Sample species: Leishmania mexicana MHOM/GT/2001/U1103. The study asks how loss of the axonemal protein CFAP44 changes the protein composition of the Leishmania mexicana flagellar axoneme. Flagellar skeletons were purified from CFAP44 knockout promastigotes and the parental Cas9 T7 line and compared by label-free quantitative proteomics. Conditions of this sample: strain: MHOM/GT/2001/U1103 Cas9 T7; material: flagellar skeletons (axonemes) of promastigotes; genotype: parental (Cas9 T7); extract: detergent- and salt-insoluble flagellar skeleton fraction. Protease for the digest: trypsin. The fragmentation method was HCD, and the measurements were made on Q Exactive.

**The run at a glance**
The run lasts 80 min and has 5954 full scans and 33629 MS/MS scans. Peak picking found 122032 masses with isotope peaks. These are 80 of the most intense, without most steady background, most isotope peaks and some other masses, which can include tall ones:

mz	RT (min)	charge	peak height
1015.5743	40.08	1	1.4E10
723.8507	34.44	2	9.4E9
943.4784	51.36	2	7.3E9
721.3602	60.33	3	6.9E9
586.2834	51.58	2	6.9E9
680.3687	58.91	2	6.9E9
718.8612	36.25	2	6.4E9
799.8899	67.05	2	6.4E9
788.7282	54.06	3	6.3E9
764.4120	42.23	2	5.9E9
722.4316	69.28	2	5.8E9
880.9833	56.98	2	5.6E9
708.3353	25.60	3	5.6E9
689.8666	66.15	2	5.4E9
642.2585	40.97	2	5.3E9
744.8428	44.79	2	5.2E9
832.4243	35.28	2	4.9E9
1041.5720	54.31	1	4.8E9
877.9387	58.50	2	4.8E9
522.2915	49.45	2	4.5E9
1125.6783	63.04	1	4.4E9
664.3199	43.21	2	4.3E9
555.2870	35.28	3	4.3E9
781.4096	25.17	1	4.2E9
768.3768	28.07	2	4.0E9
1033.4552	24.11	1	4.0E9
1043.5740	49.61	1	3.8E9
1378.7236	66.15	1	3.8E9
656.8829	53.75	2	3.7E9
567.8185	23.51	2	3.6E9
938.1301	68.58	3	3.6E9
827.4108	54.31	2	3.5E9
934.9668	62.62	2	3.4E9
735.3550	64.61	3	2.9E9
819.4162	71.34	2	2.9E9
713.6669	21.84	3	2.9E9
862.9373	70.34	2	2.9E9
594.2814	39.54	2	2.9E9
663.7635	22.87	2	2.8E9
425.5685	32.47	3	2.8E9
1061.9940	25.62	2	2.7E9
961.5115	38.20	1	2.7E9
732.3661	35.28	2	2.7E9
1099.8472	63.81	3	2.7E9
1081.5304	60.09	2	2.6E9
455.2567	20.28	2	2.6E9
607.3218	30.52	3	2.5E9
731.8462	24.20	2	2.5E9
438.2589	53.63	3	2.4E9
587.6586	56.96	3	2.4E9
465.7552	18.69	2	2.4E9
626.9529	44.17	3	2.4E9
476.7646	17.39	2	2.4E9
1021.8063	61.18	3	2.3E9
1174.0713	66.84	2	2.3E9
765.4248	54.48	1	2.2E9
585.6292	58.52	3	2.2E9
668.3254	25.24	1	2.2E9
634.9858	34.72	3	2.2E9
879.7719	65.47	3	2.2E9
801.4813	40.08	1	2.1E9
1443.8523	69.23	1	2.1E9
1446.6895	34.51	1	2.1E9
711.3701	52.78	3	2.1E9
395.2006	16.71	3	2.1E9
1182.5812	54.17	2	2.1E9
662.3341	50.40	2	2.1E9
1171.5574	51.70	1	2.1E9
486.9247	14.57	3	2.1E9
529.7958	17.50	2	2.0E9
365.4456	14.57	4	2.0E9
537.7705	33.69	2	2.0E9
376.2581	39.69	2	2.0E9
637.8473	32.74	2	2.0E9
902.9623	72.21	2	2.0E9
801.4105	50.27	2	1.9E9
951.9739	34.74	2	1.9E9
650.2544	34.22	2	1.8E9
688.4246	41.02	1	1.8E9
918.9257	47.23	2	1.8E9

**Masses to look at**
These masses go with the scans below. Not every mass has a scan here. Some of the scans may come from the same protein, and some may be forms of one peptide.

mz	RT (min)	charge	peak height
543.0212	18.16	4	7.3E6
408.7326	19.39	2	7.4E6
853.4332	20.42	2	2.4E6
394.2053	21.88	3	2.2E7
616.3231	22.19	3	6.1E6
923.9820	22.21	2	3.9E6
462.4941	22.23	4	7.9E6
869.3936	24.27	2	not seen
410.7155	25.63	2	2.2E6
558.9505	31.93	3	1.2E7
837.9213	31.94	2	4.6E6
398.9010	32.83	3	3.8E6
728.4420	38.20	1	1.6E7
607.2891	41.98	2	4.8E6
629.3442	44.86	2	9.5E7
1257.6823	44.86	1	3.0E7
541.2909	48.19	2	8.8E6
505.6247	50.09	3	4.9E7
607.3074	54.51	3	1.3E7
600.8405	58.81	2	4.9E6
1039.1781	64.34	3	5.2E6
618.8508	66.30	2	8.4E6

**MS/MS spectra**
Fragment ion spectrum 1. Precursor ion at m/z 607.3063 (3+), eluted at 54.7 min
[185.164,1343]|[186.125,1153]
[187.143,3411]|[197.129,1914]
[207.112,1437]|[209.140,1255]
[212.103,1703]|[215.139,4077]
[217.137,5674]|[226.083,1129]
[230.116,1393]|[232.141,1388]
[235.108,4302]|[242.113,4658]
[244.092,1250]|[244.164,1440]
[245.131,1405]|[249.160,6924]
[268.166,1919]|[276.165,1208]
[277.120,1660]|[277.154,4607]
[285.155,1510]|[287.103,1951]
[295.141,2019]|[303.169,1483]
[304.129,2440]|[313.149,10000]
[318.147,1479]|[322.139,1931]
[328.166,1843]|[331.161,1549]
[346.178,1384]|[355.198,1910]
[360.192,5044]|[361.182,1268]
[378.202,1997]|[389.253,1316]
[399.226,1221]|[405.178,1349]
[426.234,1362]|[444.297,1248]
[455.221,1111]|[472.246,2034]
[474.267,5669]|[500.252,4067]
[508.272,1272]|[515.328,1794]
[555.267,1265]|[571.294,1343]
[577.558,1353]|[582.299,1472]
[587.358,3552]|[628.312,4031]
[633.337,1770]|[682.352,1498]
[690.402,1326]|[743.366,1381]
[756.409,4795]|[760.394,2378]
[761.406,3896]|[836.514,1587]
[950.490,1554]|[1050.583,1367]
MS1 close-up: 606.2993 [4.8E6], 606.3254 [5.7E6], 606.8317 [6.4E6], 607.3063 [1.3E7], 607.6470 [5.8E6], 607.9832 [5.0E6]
Putative IDs: not identified

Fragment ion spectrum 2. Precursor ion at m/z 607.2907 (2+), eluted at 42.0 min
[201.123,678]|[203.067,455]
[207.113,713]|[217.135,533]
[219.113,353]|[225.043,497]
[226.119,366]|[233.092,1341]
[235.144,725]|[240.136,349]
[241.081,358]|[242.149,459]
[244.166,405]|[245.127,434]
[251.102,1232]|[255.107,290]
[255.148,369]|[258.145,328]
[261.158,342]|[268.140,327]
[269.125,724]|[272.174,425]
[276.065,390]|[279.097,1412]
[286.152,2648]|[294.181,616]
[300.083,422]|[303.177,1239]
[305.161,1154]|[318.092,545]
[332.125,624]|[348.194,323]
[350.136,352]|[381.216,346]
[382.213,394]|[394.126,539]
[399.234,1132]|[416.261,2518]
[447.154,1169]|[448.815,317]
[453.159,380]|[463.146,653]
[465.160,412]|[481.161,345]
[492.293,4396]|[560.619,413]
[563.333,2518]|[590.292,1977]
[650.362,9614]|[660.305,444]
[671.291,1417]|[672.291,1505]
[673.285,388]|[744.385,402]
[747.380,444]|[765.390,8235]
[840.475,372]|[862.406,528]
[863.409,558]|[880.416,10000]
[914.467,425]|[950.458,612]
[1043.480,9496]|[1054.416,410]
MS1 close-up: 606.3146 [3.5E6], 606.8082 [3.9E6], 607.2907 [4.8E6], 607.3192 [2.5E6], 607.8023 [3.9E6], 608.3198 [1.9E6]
Putative IDs:
  AVYDDSFIQR, highly likely
From: Uncharacterized protein (LMXM_34_0060, E9B5P4)
Annotated peaks: 203.07: internal-DS; 242.15: internal-IQ; 251.10: internal-YD-CO; 261.16: internal-FI; 279.10: internal-YD; 286.15: y2-NH3; 300.08: internal-DDS-H2O; 303.18: y2; 318.09: internal-DDS; 332.13: internal-DSF-H2O; 348.19: internal-SFI; 350.14: internal-DSF; 394.13: internal-YDD; 399.23: y3-NH3; 416.26: y3; 465.16: internal-DDSF; 563.33: y4; 650.36: y5; 747.38: y6-H2O; 765.39: y6; 862.41: y7-H2O; 863.41: y7-H2O M+1; 880.42: y7; 1043.48: y8

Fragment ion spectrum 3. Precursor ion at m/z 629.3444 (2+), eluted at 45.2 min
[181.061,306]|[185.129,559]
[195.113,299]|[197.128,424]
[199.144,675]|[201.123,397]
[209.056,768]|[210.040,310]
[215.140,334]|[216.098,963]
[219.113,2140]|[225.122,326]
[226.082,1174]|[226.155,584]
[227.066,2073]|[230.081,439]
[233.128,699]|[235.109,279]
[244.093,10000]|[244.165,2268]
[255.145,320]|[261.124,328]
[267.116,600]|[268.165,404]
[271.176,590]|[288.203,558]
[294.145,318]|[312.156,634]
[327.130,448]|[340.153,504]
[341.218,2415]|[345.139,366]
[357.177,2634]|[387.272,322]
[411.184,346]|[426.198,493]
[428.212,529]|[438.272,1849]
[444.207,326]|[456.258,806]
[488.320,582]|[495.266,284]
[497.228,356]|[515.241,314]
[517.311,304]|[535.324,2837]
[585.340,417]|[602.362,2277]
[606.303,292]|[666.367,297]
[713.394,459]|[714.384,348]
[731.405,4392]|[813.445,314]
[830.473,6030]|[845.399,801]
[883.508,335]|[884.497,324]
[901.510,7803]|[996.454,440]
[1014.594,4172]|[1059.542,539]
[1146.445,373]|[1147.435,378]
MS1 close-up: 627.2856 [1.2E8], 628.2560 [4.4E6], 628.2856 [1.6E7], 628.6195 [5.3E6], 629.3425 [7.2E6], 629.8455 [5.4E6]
Putative IDs:
  DQLAVENTVLR, almost certain
From: Uncharacterized protein (LMXM_23_0080, E9AW08)
Annotated peaks: 185.13: internal-LA; 201.12: internal-TV; 216.10: a2; 226.08: b2-H2O; 227.07: b2-NH3; 244.09: b2; 271.18: y2-NH3; 288.20: y2; 327.13: internal-ENT-H2O; 340.15: b3-NH3; 345.14: internal-ENT; 357.18: b3; 387.27: y3; 411.18: b4-NH3; 428.21: b4; 444.21: internal-VENT; 488.32: y4; 585.34: y5-NH3; 602.36: y5; 713.39: y6-H2O; 714.38: y6-NH3; 731.41: y6; 813.45: y7-NH3; 830.47: y7; 901.51: y8; 1014.59: y9

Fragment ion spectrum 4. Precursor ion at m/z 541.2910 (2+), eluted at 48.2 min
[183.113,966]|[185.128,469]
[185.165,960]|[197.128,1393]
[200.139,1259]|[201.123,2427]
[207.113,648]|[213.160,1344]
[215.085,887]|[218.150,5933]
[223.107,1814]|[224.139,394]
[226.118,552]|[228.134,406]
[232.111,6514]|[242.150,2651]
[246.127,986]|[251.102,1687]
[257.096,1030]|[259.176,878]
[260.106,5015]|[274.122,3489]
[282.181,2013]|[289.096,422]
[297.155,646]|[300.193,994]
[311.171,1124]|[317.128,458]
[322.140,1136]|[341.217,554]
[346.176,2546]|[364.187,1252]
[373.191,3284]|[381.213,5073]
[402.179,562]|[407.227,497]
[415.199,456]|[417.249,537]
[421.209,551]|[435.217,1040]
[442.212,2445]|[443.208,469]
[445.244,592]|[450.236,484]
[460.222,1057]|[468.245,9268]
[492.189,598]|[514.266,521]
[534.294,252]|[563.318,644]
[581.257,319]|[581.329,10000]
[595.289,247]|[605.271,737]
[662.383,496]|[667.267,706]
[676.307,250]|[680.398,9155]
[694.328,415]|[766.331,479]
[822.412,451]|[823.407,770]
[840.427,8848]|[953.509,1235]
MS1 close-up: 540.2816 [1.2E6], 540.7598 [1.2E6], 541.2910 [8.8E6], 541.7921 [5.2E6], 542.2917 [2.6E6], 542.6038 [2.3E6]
Putative IDs:
  GALC(+57.02)VLSYAK, almost certain
From: phosphoenolpyruvate carboxykinase (ATP) (LMXM_27_1805, E9AZ81)
Annotated peaks: 185.13: internal-AL; 185.17: internal-VL-CO; 200.14: y2-H2O; 201.12: y2-NH3; 213.16: internal-VL; 218.15: y2; 223.11: internal-SY-CO; 224.14: b3-H2O; 232.11: internal-C(+57.02)V-CO; 242.15: b3; 246.13: internal-LC(+57.02)-CO; 251.10: internal-SY; 260.11: internal-C(+57.02)V; 274.12: internal-LC(+57.02); 282.18: internal-VLS-H2O; 300.19: internal-VLS; 322.14: internal-SYA; 364.19: y3-NH3; 373.19: internal-LC(+57.02)V; 381.21: y3; 402.18: b4; 450.24: y4-H2O; 460.22: internal-C(+57.02)VLS; 468.25: y4; 563.32: y5-H2O; 581.33: y5; 662.38: y6-H2O; 680.40: y6; 822.41: y7-H2O; 823.41: y7-NH3; 840.43: y7; 953.51: y8

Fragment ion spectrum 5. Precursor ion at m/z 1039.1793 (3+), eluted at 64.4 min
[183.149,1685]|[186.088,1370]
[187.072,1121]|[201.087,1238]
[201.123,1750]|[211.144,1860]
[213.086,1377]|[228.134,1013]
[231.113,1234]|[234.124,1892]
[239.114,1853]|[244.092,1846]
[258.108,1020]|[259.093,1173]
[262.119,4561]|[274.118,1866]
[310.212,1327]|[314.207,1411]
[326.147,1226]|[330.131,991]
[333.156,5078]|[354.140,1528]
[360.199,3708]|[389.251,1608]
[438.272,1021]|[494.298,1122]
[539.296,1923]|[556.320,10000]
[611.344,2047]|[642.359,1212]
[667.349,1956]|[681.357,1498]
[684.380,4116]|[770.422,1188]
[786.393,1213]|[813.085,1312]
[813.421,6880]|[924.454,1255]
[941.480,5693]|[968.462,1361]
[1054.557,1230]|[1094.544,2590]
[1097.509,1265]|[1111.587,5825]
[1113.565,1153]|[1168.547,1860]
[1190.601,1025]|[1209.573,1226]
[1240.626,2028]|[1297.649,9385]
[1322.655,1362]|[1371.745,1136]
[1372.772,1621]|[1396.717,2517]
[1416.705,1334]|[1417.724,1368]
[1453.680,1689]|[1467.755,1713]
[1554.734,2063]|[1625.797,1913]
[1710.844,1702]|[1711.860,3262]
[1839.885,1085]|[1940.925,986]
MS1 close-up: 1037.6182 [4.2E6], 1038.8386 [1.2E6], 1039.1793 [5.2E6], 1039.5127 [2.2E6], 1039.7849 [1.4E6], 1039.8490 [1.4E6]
Putative IDs: not identified

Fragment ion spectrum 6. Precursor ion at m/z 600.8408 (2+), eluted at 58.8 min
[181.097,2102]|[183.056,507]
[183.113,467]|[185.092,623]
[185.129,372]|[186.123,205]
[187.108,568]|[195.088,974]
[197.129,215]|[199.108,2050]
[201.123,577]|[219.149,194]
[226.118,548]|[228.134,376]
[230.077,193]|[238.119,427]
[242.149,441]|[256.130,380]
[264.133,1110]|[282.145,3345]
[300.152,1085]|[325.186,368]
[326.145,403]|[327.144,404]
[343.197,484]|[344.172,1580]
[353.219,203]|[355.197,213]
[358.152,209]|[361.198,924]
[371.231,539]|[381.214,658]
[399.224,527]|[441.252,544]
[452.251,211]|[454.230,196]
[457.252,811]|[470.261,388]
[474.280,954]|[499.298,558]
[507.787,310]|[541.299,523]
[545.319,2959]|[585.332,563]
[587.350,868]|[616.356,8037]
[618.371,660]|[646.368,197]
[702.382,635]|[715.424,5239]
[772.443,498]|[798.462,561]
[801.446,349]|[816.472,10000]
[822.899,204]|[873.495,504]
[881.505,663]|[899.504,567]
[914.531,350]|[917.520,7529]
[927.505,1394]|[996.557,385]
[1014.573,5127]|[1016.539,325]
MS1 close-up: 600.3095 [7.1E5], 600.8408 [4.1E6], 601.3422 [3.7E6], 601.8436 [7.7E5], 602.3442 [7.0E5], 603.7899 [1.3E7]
Putative IDs:
  SVPTTVAALWR, almost certain
From: Uncharacterized protein (LMXM_34_0060, E9B5P4)
Annotated peaks: 181.10: internal-PT-H2O; 183.11: internal-TV-H2O; 185.13: internal-AL; 187.11: b2; 197.13: internal-VP; 199.11: internal-PT; 201.12: internal-TV; 242.15: internal-VAA; 282.15: internal-PTT-H2O; 300.15: internal-PTT; 343.20: internal-TVAA; 344.17: y2-NH3; 361.20: y2; 399.22: internal-VPTT; 457.25: y3-NH3; 470.26: internal-PTTVA; 474.28: y3; 507.79: y9²⁺; 541.30: internal-PTTVAA; 545.32: y4; 616.36: y5; 715.42: y6; 798.46: y7-H2O; 816.47: y7; 899.50: y8-H2O; 917.52: y8; 996.56: y9-H2O; 1014.57: y9
Likely co-fragmented peptide: GHYTIGKEIVDLALDR (3+, m/z 600.66): 195.09: b2; 358.15: b3; 587.35: y5; 702.38: y6; 801.45: y7; 914.53: y8

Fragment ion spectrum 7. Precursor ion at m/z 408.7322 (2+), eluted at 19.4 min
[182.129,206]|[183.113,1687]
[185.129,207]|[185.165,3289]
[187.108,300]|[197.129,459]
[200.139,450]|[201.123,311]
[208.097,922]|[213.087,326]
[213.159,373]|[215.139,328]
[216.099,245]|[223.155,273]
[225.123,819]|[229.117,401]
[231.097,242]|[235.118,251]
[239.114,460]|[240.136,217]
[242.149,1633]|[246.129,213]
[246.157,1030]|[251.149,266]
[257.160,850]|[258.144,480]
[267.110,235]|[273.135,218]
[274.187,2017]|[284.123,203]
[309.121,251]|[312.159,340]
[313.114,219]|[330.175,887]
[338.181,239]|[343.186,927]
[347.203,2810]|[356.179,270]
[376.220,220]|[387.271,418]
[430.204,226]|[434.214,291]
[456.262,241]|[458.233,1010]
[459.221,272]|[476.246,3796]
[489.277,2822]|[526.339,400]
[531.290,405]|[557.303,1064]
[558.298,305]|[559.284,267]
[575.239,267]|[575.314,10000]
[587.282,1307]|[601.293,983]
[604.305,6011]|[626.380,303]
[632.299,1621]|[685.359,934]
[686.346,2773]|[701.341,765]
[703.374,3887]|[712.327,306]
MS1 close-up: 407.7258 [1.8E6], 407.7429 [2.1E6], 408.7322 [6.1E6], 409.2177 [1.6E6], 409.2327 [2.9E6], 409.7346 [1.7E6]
Putative IDs:
  IQVETAR, almost certain
From: Uncharacterized protein (LMXM_34_0060, E9B5P4)
Annotated peaks: 201.12: internal-VE-CO; 213.09: internal-ET-H2O; 225.12: b2-NH3; 229.12: internal-VE; 231.10: internal-ET; 242.15: b2; 246.16: y2; 330.18: y3-NH3; 343.19: y6-H2O²⁺; 347.20: y3; 458.23: y4-H2O; 459.22: y4-NH3; 476.25: y4; 557.30: y5-H2O; 575.31: y5; 685.36: y6-H2O; 686.35: y6-NH3; 703.37: y6

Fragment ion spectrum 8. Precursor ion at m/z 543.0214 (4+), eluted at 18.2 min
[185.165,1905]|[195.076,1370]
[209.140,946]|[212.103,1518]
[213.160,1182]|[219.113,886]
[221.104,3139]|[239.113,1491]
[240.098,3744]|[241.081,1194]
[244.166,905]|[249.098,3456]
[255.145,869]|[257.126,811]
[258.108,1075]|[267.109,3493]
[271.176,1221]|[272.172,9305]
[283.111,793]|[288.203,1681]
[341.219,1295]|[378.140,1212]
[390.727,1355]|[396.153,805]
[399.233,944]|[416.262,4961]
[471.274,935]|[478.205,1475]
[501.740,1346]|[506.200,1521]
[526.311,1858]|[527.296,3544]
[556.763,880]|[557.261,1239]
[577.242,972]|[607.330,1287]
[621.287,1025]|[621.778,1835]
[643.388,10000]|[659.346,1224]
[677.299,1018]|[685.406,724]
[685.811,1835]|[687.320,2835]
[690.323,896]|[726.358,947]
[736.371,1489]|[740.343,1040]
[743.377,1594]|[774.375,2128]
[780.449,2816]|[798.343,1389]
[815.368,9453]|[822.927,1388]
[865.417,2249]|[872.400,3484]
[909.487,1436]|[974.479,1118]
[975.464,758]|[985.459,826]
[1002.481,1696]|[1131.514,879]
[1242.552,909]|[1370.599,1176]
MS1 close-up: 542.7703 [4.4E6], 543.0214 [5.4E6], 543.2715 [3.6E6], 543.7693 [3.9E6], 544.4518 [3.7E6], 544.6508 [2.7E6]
Putative IDs:
  EQEHALREHEEHVQQLR isolated at M+1, highly likely
From: Uncharacterized protein (LMXM_34_0060, E9B5P4)
Annotated peaks: 240.10: b2-H2O; 241.08: b2-NH3; 258.11: b2; 271.18: y2-NH3; 288.20: y2; 378.14: internal-EHE-H2O; 390.73: y6²⁺; 396.15: internal-EHE; 399.23: y3-NH3; 416.26: y3; 506.20: b4-H2O; 526.31: y4-H2O; 527.30: y4-NH3; 556.76: b9-H2O²⁺; 557.26: b9-NH3²⁺; 577.24: b5-H2O; 621.29: b10-H2O²⁺; 621.78: b10-NH3²⁺; 643.39: y5; 685.81: b11-H2O²⁺; 690.32: b6-H2O; 780.45: y6; 822.93: y13²⁺; 909.49: y7; 975.46: b8-H2O; 1242.55: b10-NH3; 1370.60: b11-H2O

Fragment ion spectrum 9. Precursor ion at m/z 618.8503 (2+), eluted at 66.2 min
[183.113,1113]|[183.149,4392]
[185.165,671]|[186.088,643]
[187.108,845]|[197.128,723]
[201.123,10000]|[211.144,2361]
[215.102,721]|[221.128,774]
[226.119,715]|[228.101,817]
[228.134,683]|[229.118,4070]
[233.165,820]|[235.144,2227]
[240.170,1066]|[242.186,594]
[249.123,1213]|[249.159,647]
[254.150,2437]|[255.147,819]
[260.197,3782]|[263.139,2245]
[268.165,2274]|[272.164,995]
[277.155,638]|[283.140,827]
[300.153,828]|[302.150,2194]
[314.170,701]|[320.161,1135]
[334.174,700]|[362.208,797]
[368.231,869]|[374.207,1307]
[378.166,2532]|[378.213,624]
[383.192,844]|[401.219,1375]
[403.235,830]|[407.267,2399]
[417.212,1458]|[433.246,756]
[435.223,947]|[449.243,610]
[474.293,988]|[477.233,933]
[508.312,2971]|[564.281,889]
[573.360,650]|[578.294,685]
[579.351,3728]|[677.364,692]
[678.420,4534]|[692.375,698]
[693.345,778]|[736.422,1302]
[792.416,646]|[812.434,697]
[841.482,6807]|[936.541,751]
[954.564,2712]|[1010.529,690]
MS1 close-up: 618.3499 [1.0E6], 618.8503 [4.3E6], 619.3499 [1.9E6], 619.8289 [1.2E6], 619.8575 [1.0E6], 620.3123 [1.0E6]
Putative IDs:
  GAGPLYVATFLK, highly likely
From: Uncharacterized protein (LMXM_31_2780, E9B357)
Annotated peaks: 186.09: b3; 226.12: internal-AGP; 242.19: y2-H2O; 255.15: a4; 260.20: y2; 268.17: internal-GPL; 283.14: b4; 302.15: internal-ATF-H2O; 320.16: internal-ATF; 334.17: internal-YVA; 362.21: internal-TFL; 374.21: internal-PLY; 378.21: b5-H2O; 407.27: y3; 433.25: internal-ATFL; 435.22: internal-YVAT; 508.31: y4; 579.35: y5; 678.42: y6; 812.43: b9-H2O; 841.48: y7; 954.56: y8

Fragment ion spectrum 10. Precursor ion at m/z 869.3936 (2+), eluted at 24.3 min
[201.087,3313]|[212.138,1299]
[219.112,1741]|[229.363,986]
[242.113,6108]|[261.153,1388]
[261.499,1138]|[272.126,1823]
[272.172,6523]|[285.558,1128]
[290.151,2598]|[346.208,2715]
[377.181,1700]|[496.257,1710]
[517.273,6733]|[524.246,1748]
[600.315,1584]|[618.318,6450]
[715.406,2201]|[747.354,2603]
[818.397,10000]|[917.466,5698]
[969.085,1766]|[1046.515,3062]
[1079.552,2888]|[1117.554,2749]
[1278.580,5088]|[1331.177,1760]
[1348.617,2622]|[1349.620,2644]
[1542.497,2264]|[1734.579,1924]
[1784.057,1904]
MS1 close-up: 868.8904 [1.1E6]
Putative IDs:
  STAEAC(+57.02)AEVAETPSASR isolated at M+1, almost certain
From: Uncharacterized protein (LMXM_31_2780, E9B357)
Annotated peaks: 201.09: internal-AE; 242.11: b3-H2O; 272.13: internal-AEA; 517.27: y5; 600.32: y6-H2O; 618.32: y6; 747.35: y7; 818.40: y8; 917.47: y9; 1046.52: y10; 1117.55: y11; 1348.62: y13; 1349.62: y13 M+1

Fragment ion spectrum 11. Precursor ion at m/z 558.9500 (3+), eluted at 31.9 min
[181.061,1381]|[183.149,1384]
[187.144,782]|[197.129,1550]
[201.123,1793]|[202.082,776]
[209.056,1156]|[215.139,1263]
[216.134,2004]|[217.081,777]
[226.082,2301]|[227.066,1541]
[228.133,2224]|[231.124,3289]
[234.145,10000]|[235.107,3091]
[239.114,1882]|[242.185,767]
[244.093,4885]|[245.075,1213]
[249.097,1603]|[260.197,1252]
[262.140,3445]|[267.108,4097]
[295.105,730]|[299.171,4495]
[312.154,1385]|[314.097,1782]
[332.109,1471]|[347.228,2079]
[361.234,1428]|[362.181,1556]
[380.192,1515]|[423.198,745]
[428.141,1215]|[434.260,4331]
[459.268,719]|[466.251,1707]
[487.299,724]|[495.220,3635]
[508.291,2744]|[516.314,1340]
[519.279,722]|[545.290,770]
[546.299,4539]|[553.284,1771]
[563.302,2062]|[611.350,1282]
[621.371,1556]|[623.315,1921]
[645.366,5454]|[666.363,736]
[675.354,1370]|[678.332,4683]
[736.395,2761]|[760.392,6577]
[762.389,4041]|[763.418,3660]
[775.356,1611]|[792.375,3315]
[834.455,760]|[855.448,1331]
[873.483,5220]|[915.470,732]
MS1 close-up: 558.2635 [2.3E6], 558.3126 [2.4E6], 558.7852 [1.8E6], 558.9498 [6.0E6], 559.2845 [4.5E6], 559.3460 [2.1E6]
Putative IDs:
  LKHEIDFNDESISK, almost certain
From: phosphoenolpyruvate carboxykinase (ATP) (LMXM_27_1805, E9AZ81)
Annotated peaks: 216.13: y2-H2O; 234.15: y2; 242.19: b2; 314.10: internal-DES-H2O; 332.11: internal-DES; 347.23: y3; 361.23: b3-H2O; 362.18: internal-HEI-H2O; 380.19: internal-HEI; 434.26: y4; 495.22: internal-HEID; 508.29: b4; 545.29: y5-H2O; 563.30: y5; 621.37: b5; 678.33: y6; 736.40: b6; 792.38: y7

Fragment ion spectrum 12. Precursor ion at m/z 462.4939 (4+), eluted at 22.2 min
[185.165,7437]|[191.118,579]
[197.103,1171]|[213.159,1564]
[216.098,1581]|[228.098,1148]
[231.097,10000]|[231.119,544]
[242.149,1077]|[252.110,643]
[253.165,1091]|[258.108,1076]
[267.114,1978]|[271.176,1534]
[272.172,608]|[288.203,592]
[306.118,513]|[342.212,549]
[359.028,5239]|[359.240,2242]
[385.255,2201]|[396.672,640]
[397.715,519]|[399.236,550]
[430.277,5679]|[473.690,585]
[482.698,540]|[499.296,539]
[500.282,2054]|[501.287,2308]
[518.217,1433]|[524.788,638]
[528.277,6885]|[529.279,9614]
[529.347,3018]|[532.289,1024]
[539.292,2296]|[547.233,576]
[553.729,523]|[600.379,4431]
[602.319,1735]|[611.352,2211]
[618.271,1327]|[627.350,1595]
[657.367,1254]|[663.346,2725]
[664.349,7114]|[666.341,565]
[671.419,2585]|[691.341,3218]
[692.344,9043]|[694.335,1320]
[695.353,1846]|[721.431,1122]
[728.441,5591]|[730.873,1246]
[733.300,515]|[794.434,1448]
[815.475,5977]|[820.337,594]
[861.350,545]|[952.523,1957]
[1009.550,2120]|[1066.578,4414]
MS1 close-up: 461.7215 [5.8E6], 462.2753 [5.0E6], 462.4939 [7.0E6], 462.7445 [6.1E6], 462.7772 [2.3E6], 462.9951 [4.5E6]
Putative IDs:
  IVSSAGEHGGHSGAAVAALR, almost certain
From: Uncharacterized protein (LMXM_31_2780, E9B357)
Annotated peaks: 185.17: a2; 213.16: b2; 216.10: internal-SAG; 242.15: internal-AAV; 252.11: internal-HGG; 258.11: internal-AGE; 271.18: y2-NH3; 288.20: y2; 342.21: y3-NH3; 359.24: y3; 399.24: y9-H2O²⁺; 430.28: y4; 524.79: y12-H2O²⁺; 529.35: y5; 600.38: y6; 602.32: y13²⁺; 671.42: y7; 695.35: y15²⁺; 728.44: y8; 730.87: y16²⁺; 815.48: y9; 952.52: y10; 1009.55: y11; 1066.58: y12

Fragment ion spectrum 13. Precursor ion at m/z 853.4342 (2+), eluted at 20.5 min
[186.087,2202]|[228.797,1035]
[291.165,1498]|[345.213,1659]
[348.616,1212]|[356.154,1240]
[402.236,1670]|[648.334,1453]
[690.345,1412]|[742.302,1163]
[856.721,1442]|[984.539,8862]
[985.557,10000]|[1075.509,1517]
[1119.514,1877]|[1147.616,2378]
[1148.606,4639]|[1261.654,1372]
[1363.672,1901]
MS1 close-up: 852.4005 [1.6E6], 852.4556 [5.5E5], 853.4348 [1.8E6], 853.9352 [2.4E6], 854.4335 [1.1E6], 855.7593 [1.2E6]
Putative IDs:
  ANTGTNYPVRTEGPTK, highly likely
From: Uncharacterized protein (LMXM_31_2780, E9B357)
Annotated peaks: 186.09: b2; 345.21: y3; 402.24: y4; 984.54: y9; 1147.62: y10; 1261.65: y11

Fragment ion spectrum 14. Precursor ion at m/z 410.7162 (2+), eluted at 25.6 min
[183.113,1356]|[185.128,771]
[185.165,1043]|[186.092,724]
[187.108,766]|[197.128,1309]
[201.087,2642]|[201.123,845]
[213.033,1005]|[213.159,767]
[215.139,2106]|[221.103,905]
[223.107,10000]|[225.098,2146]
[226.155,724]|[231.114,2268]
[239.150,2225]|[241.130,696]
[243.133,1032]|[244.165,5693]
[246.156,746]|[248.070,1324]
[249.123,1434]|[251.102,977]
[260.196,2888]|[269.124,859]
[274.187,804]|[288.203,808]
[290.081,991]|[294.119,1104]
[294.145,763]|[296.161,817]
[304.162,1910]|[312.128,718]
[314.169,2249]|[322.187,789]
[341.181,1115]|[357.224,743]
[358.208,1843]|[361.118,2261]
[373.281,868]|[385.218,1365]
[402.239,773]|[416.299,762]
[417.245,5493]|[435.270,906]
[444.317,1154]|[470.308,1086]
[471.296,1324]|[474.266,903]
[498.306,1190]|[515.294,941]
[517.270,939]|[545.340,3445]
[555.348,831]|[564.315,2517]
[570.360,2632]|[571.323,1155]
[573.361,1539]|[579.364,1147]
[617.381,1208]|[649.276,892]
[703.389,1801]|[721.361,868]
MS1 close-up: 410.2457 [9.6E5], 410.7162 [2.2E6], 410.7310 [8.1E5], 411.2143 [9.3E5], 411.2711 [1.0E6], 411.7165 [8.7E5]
Putative IDs:
  SC(+57.02)EALLK, highly likely
From: Uncharacterized protein (LMXM_31_2780, E9B357)
Annotated peaks: 248.07: b2; 260.20: y2; 373.28: y3; 444.32: y4; 555.35: y5-H2O; 573.36: y5

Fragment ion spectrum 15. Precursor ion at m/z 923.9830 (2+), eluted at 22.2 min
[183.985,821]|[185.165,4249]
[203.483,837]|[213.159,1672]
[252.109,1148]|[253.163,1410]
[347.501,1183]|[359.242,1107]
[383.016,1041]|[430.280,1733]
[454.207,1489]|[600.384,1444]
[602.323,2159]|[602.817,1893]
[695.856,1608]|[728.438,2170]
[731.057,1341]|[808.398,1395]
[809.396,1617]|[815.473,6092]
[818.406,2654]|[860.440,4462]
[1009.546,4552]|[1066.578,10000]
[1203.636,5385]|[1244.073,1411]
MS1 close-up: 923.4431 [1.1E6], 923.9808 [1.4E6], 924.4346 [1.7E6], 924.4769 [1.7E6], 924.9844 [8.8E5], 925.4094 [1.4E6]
Same neutral mass as scan 12, at another charge and at about the same time. The peaks in common include that scan's y3, y4, y6, y8, y9, y11, y12 and y13²⁺.
Putative IDs:
  IVSSAGEHGGHSGAAVAALR, highly likely
From: Uncharacterized protein (LMXM_31_2780, E9B357)
Annotated peaks: 185.17: a2; 213.16: b2; 252.11: internal-HGG; 359.24: y3; 430.28: y4; 600.38: y6; 602.32: y13²⁺; 728.44: y8; 809.40: y18-NH3²⁺; 815.47: y9; 1009.55: y11; 1066.58: y12; 1203.64: y13

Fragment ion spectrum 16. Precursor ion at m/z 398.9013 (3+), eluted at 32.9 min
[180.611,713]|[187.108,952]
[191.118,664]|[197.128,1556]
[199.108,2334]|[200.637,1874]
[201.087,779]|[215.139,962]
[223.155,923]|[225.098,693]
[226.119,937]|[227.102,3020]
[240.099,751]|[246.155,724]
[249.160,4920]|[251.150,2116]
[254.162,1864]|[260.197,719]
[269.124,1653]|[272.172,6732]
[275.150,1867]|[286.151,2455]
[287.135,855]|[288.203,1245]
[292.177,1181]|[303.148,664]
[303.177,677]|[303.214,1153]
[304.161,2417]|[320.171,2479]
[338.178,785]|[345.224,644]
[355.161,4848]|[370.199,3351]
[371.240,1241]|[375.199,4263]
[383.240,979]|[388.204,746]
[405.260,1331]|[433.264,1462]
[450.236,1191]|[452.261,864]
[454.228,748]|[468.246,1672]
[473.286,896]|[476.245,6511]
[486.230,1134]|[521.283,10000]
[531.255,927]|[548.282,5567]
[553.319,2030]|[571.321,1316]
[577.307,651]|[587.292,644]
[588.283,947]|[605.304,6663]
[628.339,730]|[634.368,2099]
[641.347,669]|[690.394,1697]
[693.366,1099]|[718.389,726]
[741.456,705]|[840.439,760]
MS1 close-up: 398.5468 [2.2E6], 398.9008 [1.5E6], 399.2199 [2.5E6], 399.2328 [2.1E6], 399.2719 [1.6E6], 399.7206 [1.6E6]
Putative IDs:
  VPEQLLDPRK, highly likely
From: phosphoenolpyruvate carboxykinase (ATP) (LMXM_27_1805, E9AZ81)
Annotated peaks: 197.13: b2; 200.64: y3²⁺; 303.21: y2; 371.24: y6²⁺; 383.24: y3-NH3; 454.23: b4; 741.46: y6

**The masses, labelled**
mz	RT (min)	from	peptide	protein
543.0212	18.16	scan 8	EQEHALREHEEHVQQLR isolated at M+1	Uncharacterized protein (E9B5P4)
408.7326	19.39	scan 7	IQVETAR	Uncharacterized protein (E9B5P4)
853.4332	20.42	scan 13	ANTGTNYPVRTEGPTK	Uncharacterized protein (E9B357)
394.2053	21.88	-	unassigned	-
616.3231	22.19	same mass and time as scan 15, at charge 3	IVSSAGEHGGHSGAAVAALR	Uncharacterized protein (E9B357)
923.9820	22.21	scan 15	IVSSAGEHGGHSGAAVAALR	Uncharacterized protein (E9B357)
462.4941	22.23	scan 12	IVSSAGEHGGHSGAAVAALR	Uncharacterized protein (E9B357)
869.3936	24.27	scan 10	STAEAC(+57.02)AEVAETPSASR isolated at M+1	Uncharacterized protein (E9B357)
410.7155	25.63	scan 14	SC(+57.02)EALLK	Uncharacterized protein (E9B357)
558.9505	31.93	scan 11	LKHEIDFNDESISK	phosphoenolpyruvate carboxykinase (ATP) (E9AZ81)
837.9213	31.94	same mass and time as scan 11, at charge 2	LKHEIDFNDESISK	phosphoenolpyruvate carboxykinase (ATP) (E9AZ81)
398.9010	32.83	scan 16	VPEQLLDPRK	phosphoenolpyruvate carboxykinase (ATP) (E9AZ81)
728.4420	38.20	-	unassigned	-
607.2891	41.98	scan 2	AVYDDSFIQR	Uncharacterized protein (E9B5P4)
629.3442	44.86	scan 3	DQLAVENTVLR	Uncharacterized protein (E9AW08)
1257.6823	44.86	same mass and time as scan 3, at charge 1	DQLAVENTVLR	Uncharacterized protein (E9AW08)
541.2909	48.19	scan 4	GALC(+57.02)VLSYAK	phosphoenolpyruvate carboxykinase (ATP) (E9AZ81)
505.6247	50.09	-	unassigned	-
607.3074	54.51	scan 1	unassigned	-
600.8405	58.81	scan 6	SVPTTVAALWR	Uncharacterized protein (E9B5P4)
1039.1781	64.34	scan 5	unassigned	-
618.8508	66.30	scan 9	GAGPLYVATFLK	Uncharacterized protein (E9B357)

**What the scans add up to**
- Scans 2, 6, 7 and 8: 4 peptides of Uncharacterized protein (LMXM_34_0060, E9B5P4). These scans cover residues 141-150, 307-317, 411-427 and 590-596 of its 670 residues.
- Scans 4, 11 and 16: 3 peptides of phosphoenolpyruvate carboxykinase (ATP) (LMXM_27_1805, E9AZ81). These scans cover residues 31-40, 291-304 and 468-477 of its 525 residues.
- Scans 9, 10, 12, 13, 14 and 15: 5 peptides of Uncharacterized protein (LMXM_31_2780, E9B357). These scans cover residues 100-115, 235-251, 453-464, 501-507 and 993-1012 of its 1095 residues.